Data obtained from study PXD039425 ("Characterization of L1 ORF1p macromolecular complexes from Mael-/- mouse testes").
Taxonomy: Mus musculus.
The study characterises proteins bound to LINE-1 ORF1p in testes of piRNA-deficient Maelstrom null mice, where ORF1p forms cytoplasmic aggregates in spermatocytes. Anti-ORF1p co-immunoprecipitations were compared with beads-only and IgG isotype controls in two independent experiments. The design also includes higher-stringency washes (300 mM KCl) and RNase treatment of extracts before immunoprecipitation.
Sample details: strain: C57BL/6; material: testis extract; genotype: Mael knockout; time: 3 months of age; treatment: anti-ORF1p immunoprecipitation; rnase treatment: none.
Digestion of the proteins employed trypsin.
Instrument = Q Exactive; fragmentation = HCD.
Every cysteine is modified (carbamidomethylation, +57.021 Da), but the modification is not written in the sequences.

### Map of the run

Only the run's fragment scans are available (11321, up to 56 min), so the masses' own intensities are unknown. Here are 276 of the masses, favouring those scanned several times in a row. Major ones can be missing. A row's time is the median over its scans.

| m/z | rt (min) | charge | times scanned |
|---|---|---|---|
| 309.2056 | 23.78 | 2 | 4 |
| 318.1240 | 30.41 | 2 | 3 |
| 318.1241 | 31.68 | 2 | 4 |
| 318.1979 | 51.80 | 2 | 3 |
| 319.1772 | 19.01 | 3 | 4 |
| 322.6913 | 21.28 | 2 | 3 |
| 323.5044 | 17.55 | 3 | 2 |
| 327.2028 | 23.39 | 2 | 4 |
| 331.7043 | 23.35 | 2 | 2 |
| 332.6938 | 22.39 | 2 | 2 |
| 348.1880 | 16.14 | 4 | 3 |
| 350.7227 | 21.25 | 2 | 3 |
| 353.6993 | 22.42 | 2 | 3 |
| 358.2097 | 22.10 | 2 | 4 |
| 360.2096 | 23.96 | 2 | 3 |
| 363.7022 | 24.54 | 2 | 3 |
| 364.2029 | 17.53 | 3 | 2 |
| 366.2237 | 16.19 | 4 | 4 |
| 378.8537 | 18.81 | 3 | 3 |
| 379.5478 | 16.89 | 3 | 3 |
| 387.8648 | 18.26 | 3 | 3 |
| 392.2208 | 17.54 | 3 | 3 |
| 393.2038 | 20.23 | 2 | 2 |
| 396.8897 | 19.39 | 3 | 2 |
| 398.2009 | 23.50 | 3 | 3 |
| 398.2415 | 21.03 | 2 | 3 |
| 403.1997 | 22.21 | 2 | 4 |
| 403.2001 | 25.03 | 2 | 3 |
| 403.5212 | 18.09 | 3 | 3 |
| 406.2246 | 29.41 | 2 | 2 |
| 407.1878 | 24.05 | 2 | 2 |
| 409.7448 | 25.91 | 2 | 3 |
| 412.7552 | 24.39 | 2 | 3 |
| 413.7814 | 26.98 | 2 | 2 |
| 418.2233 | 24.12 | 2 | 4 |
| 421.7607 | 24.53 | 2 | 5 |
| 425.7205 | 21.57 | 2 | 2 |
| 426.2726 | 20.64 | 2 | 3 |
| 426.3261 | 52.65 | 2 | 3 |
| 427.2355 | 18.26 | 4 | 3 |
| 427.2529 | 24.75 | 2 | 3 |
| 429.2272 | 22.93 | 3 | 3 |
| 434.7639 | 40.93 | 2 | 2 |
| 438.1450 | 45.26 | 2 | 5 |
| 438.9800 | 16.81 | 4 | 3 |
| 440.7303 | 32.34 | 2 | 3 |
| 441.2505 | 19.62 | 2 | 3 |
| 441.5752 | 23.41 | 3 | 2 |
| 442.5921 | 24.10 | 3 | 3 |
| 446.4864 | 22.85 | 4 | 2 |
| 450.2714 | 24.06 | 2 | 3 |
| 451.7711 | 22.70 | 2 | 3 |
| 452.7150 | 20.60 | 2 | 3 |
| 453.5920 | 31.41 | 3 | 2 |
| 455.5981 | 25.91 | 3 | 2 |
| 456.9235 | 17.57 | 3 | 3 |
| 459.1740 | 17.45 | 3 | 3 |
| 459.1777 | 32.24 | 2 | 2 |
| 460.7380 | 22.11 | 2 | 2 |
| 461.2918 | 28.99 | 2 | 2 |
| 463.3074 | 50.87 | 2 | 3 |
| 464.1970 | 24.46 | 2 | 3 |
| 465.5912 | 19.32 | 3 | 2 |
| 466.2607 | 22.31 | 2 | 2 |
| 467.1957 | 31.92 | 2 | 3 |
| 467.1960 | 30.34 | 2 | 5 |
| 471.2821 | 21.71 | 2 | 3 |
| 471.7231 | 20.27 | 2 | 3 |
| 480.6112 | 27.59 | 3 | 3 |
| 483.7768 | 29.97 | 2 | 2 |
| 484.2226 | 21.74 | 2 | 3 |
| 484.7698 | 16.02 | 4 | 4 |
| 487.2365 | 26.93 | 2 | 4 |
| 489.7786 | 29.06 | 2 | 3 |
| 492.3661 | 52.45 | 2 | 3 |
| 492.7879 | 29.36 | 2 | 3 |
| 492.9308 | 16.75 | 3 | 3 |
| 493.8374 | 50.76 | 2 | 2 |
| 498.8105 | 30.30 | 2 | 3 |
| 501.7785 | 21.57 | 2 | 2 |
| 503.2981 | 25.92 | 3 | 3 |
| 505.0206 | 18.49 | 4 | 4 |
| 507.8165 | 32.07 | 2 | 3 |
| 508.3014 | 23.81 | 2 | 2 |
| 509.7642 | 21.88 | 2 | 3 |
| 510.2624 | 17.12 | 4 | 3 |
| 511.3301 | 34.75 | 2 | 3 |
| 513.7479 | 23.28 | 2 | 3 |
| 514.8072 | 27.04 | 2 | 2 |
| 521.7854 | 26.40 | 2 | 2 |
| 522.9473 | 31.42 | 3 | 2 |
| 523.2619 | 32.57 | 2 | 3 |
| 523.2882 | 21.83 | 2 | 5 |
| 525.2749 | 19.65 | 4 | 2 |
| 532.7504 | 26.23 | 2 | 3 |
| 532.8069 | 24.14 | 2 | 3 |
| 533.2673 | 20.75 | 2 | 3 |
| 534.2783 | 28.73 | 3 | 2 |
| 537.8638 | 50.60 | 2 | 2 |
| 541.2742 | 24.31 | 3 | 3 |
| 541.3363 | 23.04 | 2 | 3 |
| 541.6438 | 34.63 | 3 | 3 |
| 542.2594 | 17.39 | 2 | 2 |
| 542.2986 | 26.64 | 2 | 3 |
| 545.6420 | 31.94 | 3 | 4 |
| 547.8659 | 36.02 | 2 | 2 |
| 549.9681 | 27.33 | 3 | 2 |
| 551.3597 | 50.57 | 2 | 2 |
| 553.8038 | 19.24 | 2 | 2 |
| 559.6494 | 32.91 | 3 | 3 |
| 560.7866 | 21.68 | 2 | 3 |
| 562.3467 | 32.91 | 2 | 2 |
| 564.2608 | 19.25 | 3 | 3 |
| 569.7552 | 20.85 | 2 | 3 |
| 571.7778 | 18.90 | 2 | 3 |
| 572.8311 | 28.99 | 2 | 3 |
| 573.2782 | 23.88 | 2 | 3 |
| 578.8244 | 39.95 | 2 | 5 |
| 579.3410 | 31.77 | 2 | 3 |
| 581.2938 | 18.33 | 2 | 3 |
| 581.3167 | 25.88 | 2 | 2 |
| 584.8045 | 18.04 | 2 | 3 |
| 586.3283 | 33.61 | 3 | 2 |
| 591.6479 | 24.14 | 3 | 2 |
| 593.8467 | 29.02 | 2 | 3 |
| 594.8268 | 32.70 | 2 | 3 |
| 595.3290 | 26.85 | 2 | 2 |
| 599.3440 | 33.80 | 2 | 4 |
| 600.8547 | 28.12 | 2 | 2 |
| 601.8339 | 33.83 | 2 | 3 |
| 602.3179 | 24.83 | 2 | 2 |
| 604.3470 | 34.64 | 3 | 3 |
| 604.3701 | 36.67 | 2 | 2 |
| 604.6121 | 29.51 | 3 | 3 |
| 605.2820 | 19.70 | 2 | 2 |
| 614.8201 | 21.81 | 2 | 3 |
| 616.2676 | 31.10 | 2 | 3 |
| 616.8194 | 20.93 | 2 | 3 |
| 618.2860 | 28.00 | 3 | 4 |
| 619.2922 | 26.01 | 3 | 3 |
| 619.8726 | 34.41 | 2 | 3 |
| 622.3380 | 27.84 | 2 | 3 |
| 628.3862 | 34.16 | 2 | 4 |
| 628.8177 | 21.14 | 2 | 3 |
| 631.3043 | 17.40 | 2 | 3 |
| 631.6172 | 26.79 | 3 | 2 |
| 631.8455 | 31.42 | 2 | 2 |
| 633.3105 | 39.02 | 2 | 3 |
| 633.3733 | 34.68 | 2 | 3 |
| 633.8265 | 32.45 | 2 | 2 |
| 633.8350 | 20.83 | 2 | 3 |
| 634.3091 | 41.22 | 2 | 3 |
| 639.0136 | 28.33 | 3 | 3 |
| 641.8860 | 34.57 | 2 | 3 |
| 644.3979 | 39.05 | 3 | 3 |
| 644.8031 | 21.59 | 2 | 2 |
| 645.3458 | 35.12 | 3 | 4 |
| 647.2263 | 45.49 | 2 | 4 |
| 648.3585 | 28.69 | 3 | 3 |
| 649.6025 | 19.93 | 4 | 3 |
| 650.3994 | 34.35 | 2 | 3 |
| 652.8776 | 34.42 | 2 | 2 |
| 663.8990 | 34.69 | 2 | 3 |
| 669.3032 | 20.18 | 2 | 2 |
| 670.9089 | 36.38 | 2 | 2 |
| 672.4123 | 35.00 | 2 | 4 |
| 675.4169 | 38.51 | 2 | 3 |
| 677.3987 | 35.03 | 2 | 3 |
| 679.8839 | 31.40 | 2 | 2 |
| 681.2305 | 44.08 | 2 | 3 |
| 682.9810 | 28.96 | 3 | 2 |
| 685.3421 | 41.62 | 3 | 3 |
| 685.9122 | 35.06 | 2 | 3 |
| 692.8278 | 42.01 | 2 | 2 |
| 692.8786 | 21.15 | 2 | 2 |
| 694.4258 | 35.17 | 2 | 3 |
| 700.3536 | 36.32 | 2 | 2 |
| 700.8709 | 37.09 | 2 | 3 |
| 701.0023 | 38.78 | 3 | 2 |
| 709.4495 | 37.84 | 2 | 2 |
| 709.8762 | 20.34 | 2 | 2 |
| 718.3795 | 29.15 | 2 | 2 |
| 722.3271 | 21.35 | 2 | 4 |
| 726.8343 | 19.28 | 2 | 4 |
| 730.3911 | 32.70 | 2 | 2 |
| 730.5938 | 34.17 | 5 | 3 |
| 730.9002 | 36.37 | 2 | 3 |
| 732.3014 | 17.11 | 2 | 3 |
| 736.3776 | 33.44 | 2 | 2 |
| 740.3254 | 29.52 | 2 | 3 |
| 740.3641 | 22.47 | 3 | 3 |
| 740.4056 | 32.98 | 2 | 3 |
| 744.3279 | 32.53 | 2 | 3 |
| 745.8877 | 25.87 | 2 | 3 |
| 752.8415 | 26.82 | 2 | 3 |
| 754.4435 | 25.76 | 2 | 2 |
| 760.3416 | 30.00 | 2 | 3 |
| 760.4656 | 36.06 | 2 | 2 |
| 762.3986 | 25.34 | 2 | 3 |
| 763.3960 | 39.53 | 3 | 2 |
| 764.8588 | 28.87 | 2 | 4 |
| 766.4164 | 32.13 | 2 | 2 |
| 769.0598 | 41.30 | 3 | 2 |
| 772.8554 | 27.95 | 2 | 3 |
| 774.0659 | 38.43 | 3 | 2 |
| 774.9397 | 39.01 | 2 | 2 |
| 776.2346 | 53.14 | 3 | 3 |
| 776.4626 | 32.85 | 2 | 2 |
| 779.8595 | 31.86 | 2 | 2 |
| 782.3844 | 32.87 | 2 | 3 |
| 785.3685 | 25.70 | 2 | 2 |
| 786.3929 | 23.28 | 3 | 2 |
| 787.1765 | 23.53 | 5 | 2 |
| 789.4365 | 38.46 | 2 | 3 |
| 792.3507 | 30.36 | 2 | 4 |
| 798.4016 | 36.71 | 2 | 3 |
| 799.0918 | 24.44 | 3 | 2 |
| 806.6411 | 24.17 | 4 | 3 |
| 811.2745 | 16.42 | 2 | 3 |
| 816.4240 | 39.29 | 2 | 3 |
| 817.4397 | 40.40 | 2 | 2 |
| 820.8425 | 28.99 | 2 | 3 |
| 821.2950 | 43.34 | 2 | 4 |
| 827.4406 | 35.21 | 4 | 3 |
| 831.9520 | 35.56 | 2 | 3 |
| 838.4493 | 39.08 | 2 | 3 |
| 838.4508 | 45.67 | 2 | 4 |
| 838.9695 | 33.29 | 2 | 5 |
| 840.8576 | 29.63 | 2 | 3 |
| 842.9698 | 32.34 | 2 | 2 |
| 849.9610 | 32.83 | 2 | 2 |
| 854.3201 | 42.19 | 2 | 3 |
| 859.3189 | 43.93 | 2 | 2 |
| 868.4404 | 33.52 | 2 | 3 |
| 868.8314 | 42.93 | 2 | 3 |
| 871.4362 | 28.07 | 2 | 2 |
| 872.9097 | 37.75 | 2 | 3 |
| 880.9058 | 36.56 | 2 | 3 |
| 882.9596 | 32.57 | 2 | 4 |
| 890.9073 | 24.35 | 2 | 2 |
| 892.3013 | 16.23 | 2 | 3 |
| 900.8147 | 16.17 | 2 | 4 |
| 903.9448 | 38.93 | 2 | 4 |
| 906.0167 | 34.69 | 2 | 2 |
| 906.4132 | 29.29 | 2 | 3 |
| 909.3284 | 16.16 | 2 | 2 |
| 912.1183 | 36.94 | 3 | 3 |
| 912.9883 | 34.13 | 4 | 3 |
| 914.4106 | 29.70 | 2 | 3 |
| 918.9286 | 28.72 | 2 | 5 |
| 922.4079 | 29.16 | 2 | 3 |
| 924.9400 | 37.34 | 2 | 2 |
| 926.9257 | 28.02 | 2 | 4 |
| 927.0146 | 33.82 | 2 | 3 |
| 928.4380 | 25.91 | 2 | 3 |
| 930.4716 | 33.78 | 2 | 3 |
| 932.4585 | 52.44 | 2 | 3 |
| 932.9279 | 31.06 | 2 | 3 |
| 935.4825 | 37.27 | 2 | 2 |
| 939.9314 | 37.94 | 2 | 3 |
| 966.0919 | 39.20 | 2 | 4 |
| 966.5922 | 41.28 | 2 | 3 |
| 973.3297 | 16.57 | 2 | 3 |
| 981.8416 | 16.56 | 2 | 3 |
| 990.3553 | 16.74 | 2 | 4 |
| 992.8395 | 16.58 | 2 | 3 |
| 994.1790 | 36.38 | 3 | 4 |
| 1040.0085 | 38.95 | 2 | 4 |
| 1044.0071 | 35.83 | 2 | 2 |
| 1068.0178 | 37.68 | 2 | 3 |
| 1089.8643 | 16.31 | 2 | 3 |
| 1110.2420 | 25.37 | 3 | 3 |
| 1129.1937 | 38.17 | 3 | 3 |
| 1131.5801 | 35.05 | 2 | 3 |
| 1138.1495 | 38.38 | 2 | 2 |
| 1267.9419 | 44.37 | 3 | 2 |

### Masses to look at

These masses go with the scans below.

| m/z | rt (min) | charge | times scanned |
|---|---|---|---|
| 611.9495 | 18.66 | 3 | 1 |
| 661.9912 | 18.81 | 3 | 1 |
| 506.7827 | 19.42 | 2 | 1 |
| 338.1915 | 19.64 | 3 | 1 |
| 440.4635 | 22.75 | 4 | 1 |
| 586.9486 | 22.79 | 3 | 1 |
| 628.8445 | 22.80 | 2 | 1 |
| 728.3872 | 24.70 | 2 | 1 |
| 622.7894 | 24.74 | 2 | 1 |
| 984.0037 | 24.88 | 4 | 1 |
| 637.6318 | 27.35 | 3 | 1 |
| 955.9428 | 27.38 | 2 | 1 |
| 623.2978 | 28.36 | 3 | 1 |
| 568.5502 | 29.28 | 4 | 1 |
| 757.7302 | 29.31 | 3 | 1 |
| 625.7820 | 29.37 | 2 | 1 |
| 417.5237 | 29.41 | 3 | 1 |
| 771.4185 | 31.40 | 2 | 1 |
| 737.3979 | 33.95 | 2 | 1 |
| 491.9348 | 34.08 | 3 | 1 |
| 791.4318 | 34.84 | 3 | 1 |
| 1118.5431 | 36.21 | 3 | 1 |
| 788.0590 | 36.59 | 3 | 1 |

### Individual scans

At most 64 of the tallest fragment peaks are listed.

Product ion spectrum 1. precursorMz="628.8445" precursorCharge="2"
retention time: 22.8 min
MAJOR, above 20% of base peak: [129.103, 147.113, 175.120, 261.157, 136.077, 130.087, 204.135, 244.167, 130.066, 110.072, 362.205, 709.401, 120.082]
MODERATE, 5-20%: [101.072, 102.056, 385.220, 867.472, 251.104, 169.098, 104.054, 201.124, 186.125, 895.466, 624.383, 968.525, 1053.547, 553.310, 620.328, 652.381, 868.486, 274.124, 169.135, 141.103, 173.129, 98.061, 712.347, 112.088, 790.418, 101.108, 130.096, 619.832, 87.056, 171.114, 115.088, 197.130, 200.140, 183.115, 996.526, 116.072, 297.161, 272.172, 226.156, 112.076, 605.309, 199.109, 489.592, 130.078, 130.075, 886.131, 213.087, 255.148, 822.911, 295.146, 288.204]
Proposed peptide: RVEPAVGWTGGK - 0.99
Ion assignments:
- imm. K, 101.11
- imm. E, 102.06
- imm. R-NH3, 112.09
- y1-H2O, 129.10
- y1-NH3, 130.09
- y1, 147.11
- y2-H2O, 186.13
- y2, 204.14
- y3, 261.16
- y4, 362.21
- b3, 385.22
- b5, 553.31
- y6, 605.31
- parent-H2O^2+, 619.83
- parent-NH3^2+, 620.33
- a6, 624.38
- b6, 652.38
- b7, 709.40
- b9, 996.53
- b10, 1053.55

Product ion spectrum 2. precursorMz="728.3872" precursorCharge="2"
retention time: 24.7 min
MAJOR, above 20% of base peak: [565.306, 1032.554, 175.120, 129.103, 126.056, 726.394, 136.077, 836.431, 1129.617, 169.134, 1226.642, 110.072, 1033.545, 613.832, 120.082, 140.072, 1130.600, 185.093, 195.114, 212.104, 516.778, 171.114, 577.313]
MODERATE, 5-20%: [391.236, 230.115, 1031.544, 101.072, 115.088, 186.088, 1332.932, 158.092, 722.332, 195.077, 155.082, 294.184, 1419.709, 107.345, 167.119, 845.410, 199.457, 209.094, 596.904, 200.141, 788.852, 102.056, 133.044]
Proposed peptide: QTPPPVSATPGTFR - 0.99
Ion assignments:
- a1, 101.07
- imm. F, 120.08
- PG internal, 155.08
- y1-NH3, 158.09
- PP-CO internal, 167.12
- y1, 175.12
- PP internal, 195.11
- b2-H2O, 212.10
- b2, 230.12
- PPV internal, 294.18
- PPPV internal, 391.24
- y10^2+, 516.78
- y11^2+, 565.31
- y5, 577.31
- y12^2+, 613.83
- y8, 836.43
- y10, 1032.55
- b11, 1033.55

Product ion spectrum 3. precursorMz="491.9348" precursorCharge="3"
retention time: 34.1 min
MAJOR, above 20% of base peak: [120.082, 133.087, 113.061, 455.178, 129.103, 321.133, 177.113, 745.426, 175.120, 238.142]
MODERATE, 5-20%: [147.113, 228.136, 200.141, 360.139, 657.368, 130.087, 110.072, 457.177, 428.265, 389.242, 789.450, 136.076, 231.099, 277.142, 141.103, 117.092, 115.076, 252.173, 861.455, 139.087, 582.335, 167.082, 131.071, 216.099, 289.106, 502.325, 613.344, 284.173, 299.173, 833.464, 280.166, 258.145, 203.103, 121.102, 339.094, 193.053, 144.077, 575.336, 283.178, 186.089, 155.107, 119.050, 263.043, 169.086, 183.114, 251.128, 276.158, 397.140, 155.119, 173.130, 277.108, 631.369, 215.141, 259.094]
Proposed peptide: NLANTVTEEILEK - 0.90
Ion assignments:
- y1-H2O, 129.10
- y1-NH3, 130.09
- y1, 147.11
- a2, 200.14
- b2, 228.14
- y2-H2O, 258.15
- y2, 276.16
- b3, 299.17
- y3, 389.24
- y4, 502.33
- y5, 631.37
- y7, 861.46

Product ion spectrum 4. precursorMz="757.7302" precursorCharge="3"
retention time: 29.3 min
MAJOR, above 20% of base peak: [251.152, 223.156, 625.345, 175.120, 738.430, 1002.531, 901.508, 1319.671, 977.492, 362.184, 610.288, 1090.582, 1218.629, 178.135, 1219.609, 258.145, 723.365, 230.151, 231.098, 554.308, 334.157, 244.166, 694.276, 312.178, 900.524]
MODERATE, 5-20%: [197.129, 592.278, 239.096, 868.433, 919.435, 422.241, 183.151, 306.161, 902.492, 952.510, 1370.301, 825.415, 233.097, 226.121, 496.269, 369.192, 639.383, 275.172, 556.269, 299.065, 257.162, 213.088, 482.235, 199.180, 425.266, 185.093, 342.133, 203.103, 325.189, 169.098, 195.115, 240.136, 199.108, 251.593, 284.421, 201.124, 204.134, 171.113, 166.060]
Proposed peptide: HLETELTKTESTYLAEIHR - 0.99
Ion assignments:
- y1, 175.12
- ET-CO internal, 203.10
- ET-H2O internal, 213.09
- a2, 223.16
- TK internal, 230.15
- ET internal, 231.10
- b2, 251.15
- y2, 312.18
- b6^2+, 362.18
- y3, 425.27
- y4, 554.31
- b5-H2O, 592.28
- b5, 610.29
- y5, 625.35
- b6, 723.37
- y6, 738.43
- y7, 901.51
- b8, 952.51
- y8, 1002.53
- y10, 1218.63
- y11, 1319.67

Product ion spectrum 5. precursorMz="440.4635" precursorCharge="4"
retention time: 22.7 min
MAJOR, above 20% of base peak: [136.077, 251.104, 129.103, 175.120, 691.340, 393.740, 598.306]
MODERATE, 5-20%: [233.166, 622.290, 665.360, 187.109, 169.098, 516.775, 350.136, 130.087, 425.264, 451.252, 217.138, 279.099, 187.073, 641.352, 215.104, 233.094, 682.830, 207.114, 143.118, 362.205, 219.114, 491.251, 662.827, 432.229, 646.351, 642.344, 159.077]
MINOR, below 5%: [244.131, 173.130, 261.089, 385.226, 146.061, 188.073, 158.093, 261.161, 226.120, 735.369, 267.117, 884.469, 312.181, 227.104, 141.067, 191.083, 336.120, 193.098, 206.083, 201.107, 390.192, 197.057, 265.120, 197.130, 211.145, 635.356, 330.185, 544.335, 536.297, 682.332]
Proposed peptide: VDYGEYMDKNNVRR - 0.99
Ion assignments:
- imm. Y, 136.08
- y1-NH3, 158.09
- GE-CO internal, 159.08
- y1, 175.12
- GE internal, 187.07
- a2, 187.11
- b2, 215.10
- DK internal, 244.13
- DY-CO internal, 251.10
- DY internal, 279.10
- DYG internal, 336.12
- YGE internal, 350.14
- y6-NH3^2+, 385.23
- y6^2+, 393.74
- y7^2+, 451.25
- y8^2+, 516.78
- y4, 544.34
- y9^2+, 598.31
- y5-NH3, 641.35
- y10^2+, 662.83
- y11-H2O^2+, 682.33
- y11-NH3^2+, 682.83
- y11^2+, 691.34
- y7-NH3, 884.47

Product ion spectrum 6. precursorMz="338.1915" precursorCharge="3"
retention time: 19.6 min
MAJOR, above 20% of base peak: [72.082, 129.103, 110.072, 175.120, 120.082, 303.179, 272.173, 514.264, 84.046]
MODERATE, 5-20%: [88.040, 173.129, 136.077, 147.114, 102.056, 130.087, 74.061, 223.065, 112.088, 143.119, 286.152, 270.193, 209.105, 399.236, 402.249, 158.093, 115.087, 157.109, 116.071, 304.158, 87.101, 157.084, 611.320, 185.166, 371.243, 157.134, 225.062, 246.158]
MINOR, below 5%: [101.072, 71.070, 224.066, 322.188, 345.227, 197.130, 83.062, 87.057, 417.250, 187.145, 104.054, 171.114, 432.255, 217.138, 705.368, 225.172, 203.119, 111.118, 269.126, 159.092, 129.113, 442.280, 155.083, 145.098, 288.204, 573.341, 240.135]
Proposed peptide: RLEDPVQR - 0.99
Ion assignments:
- imm. V, 72.08
- imm. E-H2O, 84.05
- imm. D, 88.04
- imm. Q, 101.07
- imm. E, 102.06
- imm. R-NH3, 112.09
- a1, 129.11
- y1-H2O, 157.11
- y1-NH3, 158.09
- y1, 175.12
- b2, 270.19
- y2-NH3, 286.15
- y2, 303.18
- a3, 371.24
- b3, 399.24
- y3, 402.25
- b4, 514.26
- b5, 611.32

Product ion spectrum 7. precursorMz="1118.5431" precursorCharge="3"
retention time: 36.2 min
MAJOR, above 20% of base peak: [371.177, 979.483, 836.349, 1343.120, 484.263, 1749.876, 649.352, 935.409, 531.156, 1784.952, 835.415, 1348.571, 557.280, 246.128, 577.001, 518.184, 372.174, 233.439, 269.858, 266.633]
Proposed peptide: VSPICLPGTSSEYNVSPGDMGLISGWGSTEKK - 0.60
Ion assignments:
- PIC internal, 371.18
- b5, 557.28
- y6, 649.35
- y7, 835.42
- y9, 979.48
- y17, 1749.88

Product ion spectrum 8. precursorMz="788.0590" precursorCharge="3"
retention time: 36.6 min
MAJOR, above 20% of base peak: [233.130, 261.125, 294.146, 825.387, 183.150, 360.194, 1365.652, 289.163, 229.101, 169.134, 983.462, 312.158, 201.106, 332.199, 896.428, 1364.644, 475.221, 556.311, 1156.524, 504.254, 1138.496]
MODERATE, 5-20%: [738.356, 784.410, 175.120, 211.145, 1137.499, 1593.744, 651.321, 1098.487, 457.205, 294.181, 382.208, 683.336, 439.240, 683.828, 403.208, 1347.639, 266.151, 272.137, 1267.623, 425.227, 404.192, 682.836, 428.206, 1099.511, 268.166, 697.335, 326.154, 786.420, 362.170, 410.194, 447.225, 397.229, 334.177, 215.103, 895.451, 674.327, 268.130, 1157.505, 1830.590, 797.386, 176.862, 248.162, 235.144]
Proposed peptide: (+42.01)-ATPYVPVPMPIGNSASSFTNNR - 0.99
Ion assignments:
- y1, 175.12
- b2, 215.10
- PIG internal, 268.17
- y2-NH3, 272.14
- y2, 289.16
- b3-H2O, 294.15
- PVP internal, 294.18
- b3, 312.16
- PMP internal, 326.15
- PYV internal, 360.19
- TPY internal, 362.17
- PIGN internal, 382.21
- y3, 403.21
- y7-H2O^2+, 404.19
- PVPM internal, 425.23
- PMPI internal, 439.24
- a4, 447.23
- b4-H2O, 457.21
- b4, 475.22
- y4, 504.25
- y5, 651.32
- y13-NH3^2+, 674.33
- y13^2+, 682.84
- y13^2+ iso1, 683.34
- y6, 738.36
- y7, 825.39
- y8, 896.43
- y9, 983.46
- y11-NH3, 1137.50
- y11-NH3 iso1, 1138.50
- y12, 1267.62
- y13-NH3, 1347.64

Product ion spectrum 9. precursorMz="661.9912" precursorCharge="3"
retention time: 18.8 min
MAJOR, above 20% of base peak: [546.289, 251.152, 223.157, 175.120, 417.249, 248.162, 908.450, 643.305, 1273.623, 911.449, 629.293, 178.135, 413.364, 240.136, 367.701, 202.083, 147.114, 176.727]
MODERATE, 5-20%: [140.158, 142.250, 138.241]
Proposed peptide: HLDTKENTHFSQPNSTK - 0.90
Ion assignments:
- y1, 147.11
- NS internal, 202.08
- a2, 223.16
- y2, 248.16
- b2, 251.15
- y5, 546.29
- y8, 908.45

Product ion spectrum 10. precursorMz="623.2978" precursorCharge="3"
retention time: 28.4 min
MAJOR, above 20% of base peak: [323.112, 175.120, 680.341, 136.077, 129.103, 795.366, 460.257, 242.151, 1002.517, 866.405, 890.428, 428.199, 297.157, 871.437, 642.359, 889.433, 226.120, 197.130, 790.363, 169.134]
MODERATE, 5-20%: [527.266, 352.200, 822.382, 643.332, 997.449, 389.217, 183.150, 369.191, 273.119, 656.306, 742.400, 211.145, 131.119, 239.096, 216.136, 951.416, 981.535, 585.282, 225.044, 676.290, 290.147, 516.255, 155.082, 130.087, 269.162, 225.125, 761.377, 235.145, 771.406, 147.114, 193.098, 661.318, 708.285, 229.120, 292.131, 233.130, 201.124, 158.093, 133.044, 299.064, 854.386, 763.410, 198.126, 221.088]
Proposed peptide: SKPGAAMVEMADGYAVDR - 0.99
Ion assignments:
- imm. Y, 136.08
- y1-NH3, 158.09
- y1, 175.12
- b2-H2O, 198.13
- b2, 216.14
- PGA internal, 226.12
- y2-NH3, 273.12
- y2, 290.15
- GYA internal, 292.13
- PGAA internal, 297.16
- b4-H2O, 352.20
- y3, 389.22
- PGAAM internal, 428.20
- y4, 460.26
- PGAAMV internal, 527.27
- b7, 643.33
- y6, 680.34
- b8, 742.40
- y7, 795.37
- y8, 866.41
- b9, 871.44
- y9, 997.45

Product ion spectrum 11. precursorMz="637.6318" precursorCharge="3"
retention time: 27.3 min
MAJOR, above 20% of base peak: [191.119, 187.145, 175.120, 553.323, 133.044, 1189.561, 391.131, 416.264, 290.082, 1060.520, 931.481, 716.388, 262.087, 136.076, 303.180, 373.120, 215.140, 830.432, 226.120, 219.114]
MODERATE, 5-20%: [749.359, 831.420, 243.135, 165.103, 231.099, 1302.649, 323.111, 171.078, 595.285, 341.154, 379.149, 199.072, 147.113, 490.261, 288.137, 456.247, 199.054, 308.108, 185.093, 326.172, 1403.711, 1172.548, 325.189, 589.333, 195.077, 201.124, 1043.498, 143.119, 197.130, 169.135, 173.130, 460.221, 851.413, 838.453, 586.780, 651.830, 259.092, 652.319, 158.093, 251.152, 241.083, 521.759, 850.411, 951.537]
Proposed peptide: AFCETLEETNYHLQR - 0.99
Ion assignments:
- imm. C(cam), 133.04
- imm. Y, 136.08
- y1-NH3, 158.09
- y1, 175.12
- TL-CO internal, 187.15
- a2, 191.12
- TL-H2O internal, 197.13
- TL internal, 215.14
- b2, 219.11
- ET internal, 231.10
- EE-H2O internal, 241.08
- LE internal, 243.14
- HL internal, 251.15
- EE internal, 259.09
- CE-CO internal, 262.09
- CE internal, 290.08
- y2, 303.18
- FC internal, 308.11
- CET-H2O internal, 373.12
- b3, 379.15
- CET internal, 391.13
- y3, 416.26
- y8-H2O^2+, 521.76
- y4, 553.32
- y9-NH3^2+, 586.78
- y9^2+, 595.29
- y10^2+, 651.83
- y5, 716.39
- y6, 830.43
- y7, 931.48
- y8-NH3, 1043.50
- y8, 1060.52
- y9-NH3, 1172.55
- y9, 1189.56
- y10, 1302.65
- y11, 1403.71

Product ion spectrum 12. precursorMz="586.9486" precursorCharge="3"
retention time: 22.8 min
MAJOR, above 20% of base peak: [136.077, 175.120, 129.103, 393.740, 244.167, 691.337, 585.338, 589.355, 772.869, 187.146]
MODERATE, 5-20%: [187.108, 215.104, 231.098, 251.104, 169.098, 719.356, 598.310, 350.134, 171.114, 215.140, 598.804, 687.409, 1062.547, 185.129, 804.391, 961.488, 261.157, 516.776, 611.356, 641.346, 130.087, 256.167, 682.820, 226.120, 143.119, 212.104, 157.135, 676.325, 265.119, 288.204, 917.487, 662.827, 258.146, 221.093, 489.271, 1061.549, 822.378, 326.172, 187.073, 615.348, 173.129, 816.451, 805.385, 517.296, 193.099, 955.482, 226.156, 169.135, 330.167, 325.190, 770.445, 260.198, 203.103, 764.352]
Same neutral mass as scan 5, in a different charge state and at about the same time. Shared peaks include scan 5's b2, y1, y6^2+, y8^2+, y9^2+, y10^2+ and y11^2+.
Proposed peptide: VDYGEYMDKNNVRR - 0.99
Ion assignments:
- imm. Y, 136.08
- y1, 175.12
- a2, 187.11
- b2, 215.10
- YGE internal, 350.13
- y6^2+, 393.74
- y8^2+, 516.78
- y9^2+, 598.31
- y5-NH3, 641.35
- y10^2+, 662.83
- y11-NH3^2+, 682.82
- y11^2+, 691.34
- y12-NH3^2+, 764.35
- y12^2+, 772.87
Apparently also in the isolation window: LGSTEVASSVPK (2+), giving b2 171.11, y2 244.17, b3 258.15, y7 687.41, y8 816.45, y11 1061.55

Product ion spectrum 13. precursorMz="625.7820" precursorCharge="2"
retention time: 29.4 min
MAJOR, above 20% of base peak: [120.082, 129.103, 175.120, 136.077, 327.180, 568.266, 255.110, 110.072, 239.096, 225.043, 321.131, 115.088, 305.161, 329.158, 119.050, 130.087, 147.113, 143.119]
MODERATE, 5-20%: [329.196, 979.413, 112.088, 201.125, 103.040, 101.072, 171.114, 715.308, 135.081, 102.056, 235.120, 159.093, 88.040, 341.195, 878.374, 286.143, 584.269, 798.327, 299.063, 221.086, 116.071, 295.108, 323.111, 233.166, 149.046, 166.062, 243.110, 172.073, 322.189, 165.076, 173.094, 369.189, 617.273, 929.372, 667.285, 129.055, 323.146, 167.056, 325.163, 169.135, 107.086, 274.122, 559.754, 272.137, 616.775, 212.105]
Proposed peptide: DRTYMMMFR - 0.99
Ion assignments:
- a1, 88.04
- imm. R-NH3, 112.09
- imm. F, 120.08
- imm. Y, 136.08
- y1, 175.12
- b2-NH3, 255.11
- b2, 272.14
- y2-NH3, 305.16
- y2, 322.19
- y8-NH3^2+, 559.75
- y8^2+, 568.27
- y4, 584.27
- parent-H2O^2+, 616.78
- parent-NH3^2+, 617.27
- b5, 667.29
- y5, 715.31
- b6, 798.33
- y6, 878.37
- b7, 929.37
- y7, 979.41

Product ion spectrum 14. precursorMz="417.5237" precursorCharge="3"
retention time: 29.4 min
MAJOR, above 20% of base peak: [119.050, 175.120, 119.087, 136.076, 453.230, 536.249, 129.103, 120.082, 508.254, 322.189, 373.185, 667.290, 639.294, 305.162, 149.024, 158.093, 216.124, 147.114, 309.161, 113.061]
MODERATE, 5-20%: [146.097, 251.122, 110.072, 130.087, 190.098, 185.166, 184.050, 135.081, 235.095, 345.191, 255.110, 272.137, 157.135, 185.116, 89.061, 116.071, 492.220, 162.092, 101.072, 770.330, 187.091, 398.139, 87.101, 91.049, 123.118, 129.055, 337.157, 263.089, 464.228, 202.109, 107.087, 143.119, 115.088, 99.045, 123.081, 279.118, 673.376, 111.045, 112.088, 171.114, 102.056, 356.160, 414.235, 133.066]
Same neutral mass as scan 13, in a different charge state and at about the same time. The peaks in common include that scan's b2, b5, y1 and y2.
Proposed peptide: DRTYMMMFR - 0.99
Ion assignments:
- imm. R-NH3, 112.09
- imm. F, 120.08
- imm. Y, 136.08
- y1-NH3, 158.09
- y1, 175.12
- b2-NH3, 255.11
- b2, 272.14
- y2-NH3, 305.16
- y2, 322.19
- a3, 345.19
- b3-NH3, 356.16
- b3, 373.19
- y3, 453.23
- a4, 508.25
- b4, 536.25
- a5, 639.29
- b5, 667.29

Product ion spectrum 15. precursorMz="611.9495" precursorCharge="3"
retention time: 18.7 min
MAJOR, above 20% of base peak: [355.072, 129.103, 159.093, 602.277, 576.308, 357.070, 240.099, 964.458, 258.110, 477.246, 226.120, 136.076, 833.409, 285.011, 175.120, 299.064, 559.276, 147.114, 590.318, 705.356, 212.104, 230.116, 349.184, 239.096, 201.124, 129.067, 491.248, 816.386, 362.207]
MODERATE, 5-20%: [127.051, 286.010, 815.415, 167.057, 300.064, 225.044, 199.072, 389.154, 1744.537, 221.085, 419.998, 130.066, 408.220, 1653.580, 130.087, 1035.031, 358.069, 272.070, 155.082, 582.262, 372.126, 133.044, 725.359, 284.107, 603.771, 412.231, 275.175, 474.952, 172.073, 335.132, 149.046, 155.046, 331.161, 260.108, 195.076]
Proposed peptide: KSDVECENGPQVESQK - 0.90
Ion assignments:
- y1-H2O, 129.10
- y1-NH3, 130.09
- imm. C(cam), 133.04
- y1, 147.11
- y2, 275.18
- b3, 331.16
- y3, 362.21
- y7^2+, 408.22
- y4, 491.25
- b5, 559.28
- y5, 590.32
Apparently also in the isolation window: QEMQEVQSSR (2+), giving y1 175.12, b2 258.11, y3 349.18, b3 389.15, y4 477.25, y6 705.36, y8 964.46

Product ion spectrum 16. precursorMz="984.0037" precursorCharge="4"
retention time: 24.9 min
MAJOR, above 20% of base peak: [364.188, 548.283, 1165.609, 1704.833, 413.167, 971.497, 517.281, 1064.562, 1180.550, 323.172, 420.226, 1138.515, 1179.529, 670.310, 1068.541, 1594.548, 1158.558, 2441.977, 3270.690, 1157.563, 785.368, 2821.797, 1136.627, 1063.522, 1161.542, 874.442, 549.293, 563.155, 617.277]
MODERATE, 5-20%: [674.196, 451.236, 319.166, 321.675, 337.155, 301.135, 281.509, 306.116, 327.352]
Proposed peptide: GNYNRAPQQQPPPQQPPPPQPPPQQPPPPPSYSPAR - 0.60
Ion assignments:
- y8, 874.44
- y9, 971.50
- y10, 1068.54
- b10, 1157.56
- b10 iso1, 1158.56
- y11, 1165.61
- b15, 1704.83

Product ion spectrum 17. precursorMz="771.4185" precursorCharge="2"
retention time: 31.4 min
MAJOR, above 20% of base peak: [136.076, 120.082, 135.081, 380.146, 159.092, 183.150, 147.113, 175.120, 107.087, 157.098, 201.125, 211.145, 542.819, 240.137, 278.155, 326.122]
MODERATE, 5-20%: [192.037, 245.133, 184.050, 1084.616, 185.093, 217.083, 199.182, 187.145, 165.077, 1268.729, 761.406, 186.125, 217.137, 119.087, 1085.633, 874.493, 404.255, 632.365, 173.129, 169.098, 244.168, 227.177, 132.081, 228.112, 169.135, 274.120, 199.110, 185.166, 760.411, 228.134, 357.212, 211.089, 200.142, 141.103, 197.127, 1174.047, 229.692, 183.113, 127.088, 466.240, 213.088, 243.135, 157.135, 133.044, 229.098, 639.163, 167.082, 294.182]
Proposed peptide: WSPSPLIEDLKEK - 0.99
Ion assignments:
- y1, 147.11
- imm. W, 159.09
- b2, 274.12
- y3, 404.26
- y9^2+, 542.82
- y5, 632.37
- y6, 761.41
- y7, 874.49
- y9, 1084.62
- y11, 1268.73

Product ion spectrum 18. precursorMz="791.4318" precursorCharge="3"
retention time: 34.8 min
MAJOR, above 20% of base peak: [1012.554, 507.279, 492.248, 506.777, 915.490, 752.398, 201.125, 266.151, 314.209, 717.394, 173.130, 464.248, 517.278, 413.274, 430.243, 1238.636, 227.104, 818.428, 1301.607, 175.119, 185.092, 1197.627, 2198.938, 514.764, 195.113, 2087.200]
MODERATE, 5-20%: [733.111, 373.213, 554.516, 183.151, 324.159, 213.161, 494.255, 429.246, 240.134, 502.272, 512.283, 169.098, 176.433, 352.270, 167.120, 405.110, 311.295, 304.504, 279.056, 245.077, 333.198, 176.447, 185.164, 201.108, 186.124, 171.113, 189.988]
Proposed peptide: SLLVLDEVPPAPEPPTSISPASR - 0.99
Ion assignments:
- PP-CO internal, 167.12
- PA internal, 169.10
- a2, 173.13
- y1, 175.12
- SP internal, 185.09
- LV-CO internal, 185.16
- PP internal, 195.11
- b2, 201.13
- LV internal, 213.16
- PE internal, 227.10
- DE internal, 245.08
- PPA internal, 266.15
- b3, 314.21
- PEP internal, 324.16
- b4, 413.27
- y4, 430.24
- PPAPE internal, 492.25
- y10^2+, 506.78
- y10^2+ iso1, 507.28
- y5, 517.28
- y7, 717.39
- y15^2+, 752.40
- y8, 818.43
- y9, 915.49
- y10, 1012.55
- y12, 1238.64

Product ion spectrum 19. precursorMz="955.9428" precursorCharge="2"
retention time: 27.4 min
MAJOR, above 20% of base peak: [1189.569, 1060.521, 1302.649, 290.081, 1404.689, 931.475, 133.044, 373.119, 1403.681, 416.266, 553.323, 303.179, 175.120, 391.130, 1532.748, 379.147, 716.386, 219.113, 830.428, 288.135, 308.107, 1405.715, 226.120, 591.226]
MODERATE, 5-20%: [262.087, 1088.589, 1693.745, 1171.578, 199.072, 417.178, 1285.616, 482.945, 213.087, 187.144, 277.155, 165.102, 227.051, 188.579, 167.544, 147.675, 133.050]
The same neutral mass as scan 11, at another charge and at about the same time. The peaks in common include that scan's y4, y5, y6, y7, y8, y9, y10 and y11.
Proposed peptide: AFCETLEETNYHLQR - 0.99
Ion assignments:
- imm. C(cam), 133.04
- y1, 175.12
- b2, 219.11
- CE-CO internal, 262.09
- CE internal, 290.08
- y2, 303.18
- FC internal, 308.11
- CET-H2O internal, 373.12
- b3, 379.15
- CET internal, 391.13
- y3, 416.27
- y4, 553.32
- b5-H2O, 591.23
- y5, 716.39
- y6, 830.43
- y7, 931.48
- y8, 1060.52
- y9, 1189.57
- y10-NH3, 1285.62
- y10, 1302.65
- y11, 1403.68
- y11 iso1, 1404.69
- y12, 1532.75

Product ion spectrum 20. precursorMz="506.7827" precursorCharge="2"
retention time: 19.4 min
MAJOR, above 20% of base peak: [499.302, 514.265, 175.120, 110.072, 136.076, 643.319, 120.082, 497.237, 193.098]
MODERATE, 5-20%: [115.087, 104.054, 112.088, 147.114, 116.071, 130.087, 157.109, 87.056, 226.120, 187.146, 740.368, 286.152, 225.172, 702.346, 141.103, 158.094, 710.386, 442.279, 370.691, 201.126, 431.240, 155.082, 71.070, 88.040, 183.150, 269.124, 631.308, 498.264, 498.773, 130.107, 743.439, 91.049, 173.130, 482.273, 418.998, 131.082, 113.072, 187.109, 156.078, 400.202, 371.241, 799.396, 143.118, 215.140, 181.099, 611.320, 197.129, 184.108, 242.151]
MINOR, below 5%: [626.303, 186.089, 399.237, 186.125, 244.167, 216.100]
The same neutral mass as scan 6, in a different charge state and at about the same time. The peaks in common include that scan's b3, b4, b5 and y1.
Proposed peptide: RLEDPVQR - 0.98
Ion assignments:
- imm. D, 88.04
- imm. R-NH3, 112.09
- y1-H2O, 157.11
- y1-NH3, 158.09
- y1, 175.12
- y2-NH3, 286.15
- a3, 371.24
- b3, 399.24
- y4-NH3, 482.27
- b4-NH3, 497.24
- y4, 499.30
- b4, 514.27
- b5, 611.32
- b6, 710.39

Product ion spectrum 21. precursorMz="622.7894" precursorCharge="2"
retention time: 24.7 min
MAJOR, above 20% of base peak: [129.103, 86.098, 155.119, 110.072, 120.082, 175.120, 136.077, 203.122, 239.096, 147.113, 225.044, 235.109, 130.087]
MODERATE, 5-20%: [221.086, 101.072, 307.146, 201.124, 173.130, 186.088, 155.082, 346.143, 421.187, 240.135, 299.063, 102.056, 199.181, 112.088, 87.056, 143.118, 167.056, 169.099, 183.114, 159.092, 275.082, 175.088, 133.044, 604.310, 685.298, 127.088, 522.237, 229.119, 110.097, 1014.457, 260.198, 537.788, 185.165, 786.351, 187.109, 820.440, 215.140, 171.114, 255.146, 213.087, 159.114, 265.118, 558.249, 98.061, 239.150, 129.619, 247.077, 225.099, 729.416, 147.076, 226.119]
Proposed peptide: VMDLTYTNCK - 0.99
Ion assignments:
- imm. L/I, 86.10
- imm. N, 87.06
- y1-H2O, 129.10
- y1-NH3, 130.09
- imm. C(cam), 133.04
- imm. Y, 136.08
- y1, 147.11
- a2, 203.12
- y2, 307.15
- b3, 346.14
- y3, 421.19
- y4, 522.24
- y5, 685.30
- y6, 786.35
- y8, 1014.46

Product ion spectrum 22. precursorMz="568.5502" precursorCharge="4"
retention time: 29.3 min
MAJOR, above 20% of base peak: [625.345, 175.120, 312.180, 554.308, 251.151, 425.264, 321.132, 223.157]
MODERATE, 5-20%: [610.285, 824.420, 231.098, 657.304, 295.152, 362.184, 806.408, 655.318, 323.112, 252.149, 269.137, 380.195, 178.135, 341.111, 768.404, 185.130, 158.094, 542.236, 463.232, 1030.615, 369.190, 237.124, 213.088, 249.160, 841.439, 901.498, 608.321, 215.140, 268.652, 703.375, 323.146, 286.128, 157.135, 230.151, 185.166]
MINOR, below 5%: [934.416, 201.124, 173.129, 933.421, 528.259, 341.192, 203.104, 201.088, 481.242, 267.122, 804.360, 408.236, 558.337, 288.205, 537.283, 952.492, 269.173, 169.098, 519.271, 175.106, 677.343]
Same neutral mass as scan 4, in a different charge state and at about the same time. Recurring here: scan 4's b2, b5, y1, y2, y3, y4, y5 and y7.
Proposed peptide: HLETELTKTESTYLAEIHR - 0.99
Ion assignments:
- LA-CO internal, 157.14
- y1-NH3, 158.09
- y1, 175.12
- LA internal, 185.13
- AE internal, 201.09
- ET-CO internal, 203.10
- ET-H2O internal, 213.09
- LT internal, 215.14
- a2, 223.16
- TK internal, 230.15
- ET internal, 231.10
- b2, 251.15
- y4-H2O^2+, 268.65
- y2-NH3, 295.15
- y2, 312.18
- b3, 380.20
- y3-NH3, 408.24
- y3, 425.26
- b4-H2O, 463.23
- b4, 481.24
- y4-NH3, 537.28
- y4, 554.31
- y5-NH3, 608.32
- b5, 610.29
- y5, 625.35
- b7-H2O, 806.41
- b7, 824.42
- y7, 901.50

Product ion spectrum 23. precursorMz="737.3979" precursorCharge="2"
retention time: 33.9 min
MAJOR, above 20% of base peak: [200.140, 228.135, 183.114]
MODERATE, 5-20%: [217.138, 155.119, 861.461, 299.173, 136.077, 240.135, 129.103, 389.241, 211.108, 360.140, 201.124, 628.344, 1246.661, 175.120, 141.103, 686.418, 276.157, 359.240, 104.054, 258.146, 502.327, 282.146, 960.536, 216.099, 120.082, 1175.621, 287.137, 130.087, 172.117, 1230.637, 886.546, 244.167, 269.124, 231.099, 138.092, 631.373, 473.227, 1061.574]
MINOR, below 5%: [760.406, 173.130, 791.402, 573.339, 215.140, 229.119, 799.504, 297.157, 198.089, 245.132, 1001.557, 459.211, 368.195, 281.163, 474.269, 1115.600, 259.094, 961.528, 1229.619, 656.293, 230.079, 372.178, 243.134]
Same neutral mass as scan 3, in a different charge state and at about the same time. Shared peaks include that scan's b2, b3, y2, y3, y4, y5 and y7.
Proposed peptide: NLANTVTEEILEK - 0.99
Ion assignments:
- y1-H2O, 129.10
- y1-NH3, 130.09
- TV-CO internal, 173.13
- TV-H2O internal, 183.11
- NT-H2O internal, 198.09
- a2, 200.14
- TV internal, 201.12
- b2-NH3, 211.11
- EI-CO internal, 215.14
- NT internal, 216.10
- b2, 228.14
- TE internal, 231.10
- EI internal, 243.13
- y2-H2O, 258.15
- EE internal, 259.09
- ANT-H2O internal, 269.12
- y2, 276.16
- b3-H2O, 281.16
- b3-NH3, 282.15
- ANT internal, 287.14
- b3, 299.17
- TEE internal, 360.14
- EEI internal, 372.18
- y3, 389.24
- VTEE internal, 459.21
- TEEI internal, 473.23
- y4, 502.33
- y5, 631.37
- y6, 760.41
- y7, 861.46
- y8, 960.54
- y9, 1061.57
- y10, 1175.62
- y11, 1246.66

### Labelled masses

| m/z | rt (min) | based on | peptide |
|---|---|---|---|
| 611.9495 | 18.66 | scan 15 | KSDVECENGPQVESQK |
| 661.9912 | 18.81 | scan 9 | HLDTKENTHFSQPNSTK |
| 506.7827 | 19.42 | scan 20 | RLEDPVQR |
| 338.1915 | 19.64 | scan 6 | RLEDPVQR |
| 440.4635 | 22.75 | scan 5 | VDYGEYMDKNNVRR |
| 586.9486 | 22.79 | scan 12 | VDYGEYMDKNNVRR |
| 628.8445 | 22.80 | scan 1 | RVEPAVGWTGGK |
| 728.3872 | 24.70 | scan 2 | QTPPPVSATPGTFR |
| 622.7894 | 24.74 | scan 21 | VMDLTYTNCK |
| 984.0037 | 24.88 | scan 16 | GNYNRAPQQQPPPQQPPPPQPPPQQPPPPPSYSPAR (uncertain) |
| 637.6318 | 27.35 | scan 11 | AFCETLEETNYHLQR |
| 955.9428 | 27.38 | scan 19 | AFCETLEETNYHLQR |
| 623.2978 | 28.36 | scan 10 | SKPGAAMVEMADGYAVDR |
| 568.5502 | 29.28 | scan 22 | HLETELTKTESTYLAEIHR |
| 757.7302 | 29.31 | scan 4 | HLETELTKTESTYLAEIHR |
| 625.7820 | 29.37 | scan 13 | DRTYMMMFR |
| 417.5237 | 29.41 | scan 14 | DRTYMMMFR |
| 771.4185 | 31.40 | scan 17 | WSPSPLIEDLKEK |
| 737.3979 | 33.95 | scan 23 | NLANTVTEEILEK |
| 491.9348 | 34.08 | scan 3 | NLANTVTEEILEK |
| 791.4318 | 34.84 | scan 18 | SLLVLDEVPPAPEPPTSISPASR |
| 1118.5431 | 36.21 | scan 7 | VSPICLPGTSSEYNVSPGDMGLISGWGSTEKK (uncertain) |
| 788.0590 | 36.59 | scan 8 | (+42.01)-ATPYVPVPMPIGNSASSFTNNR |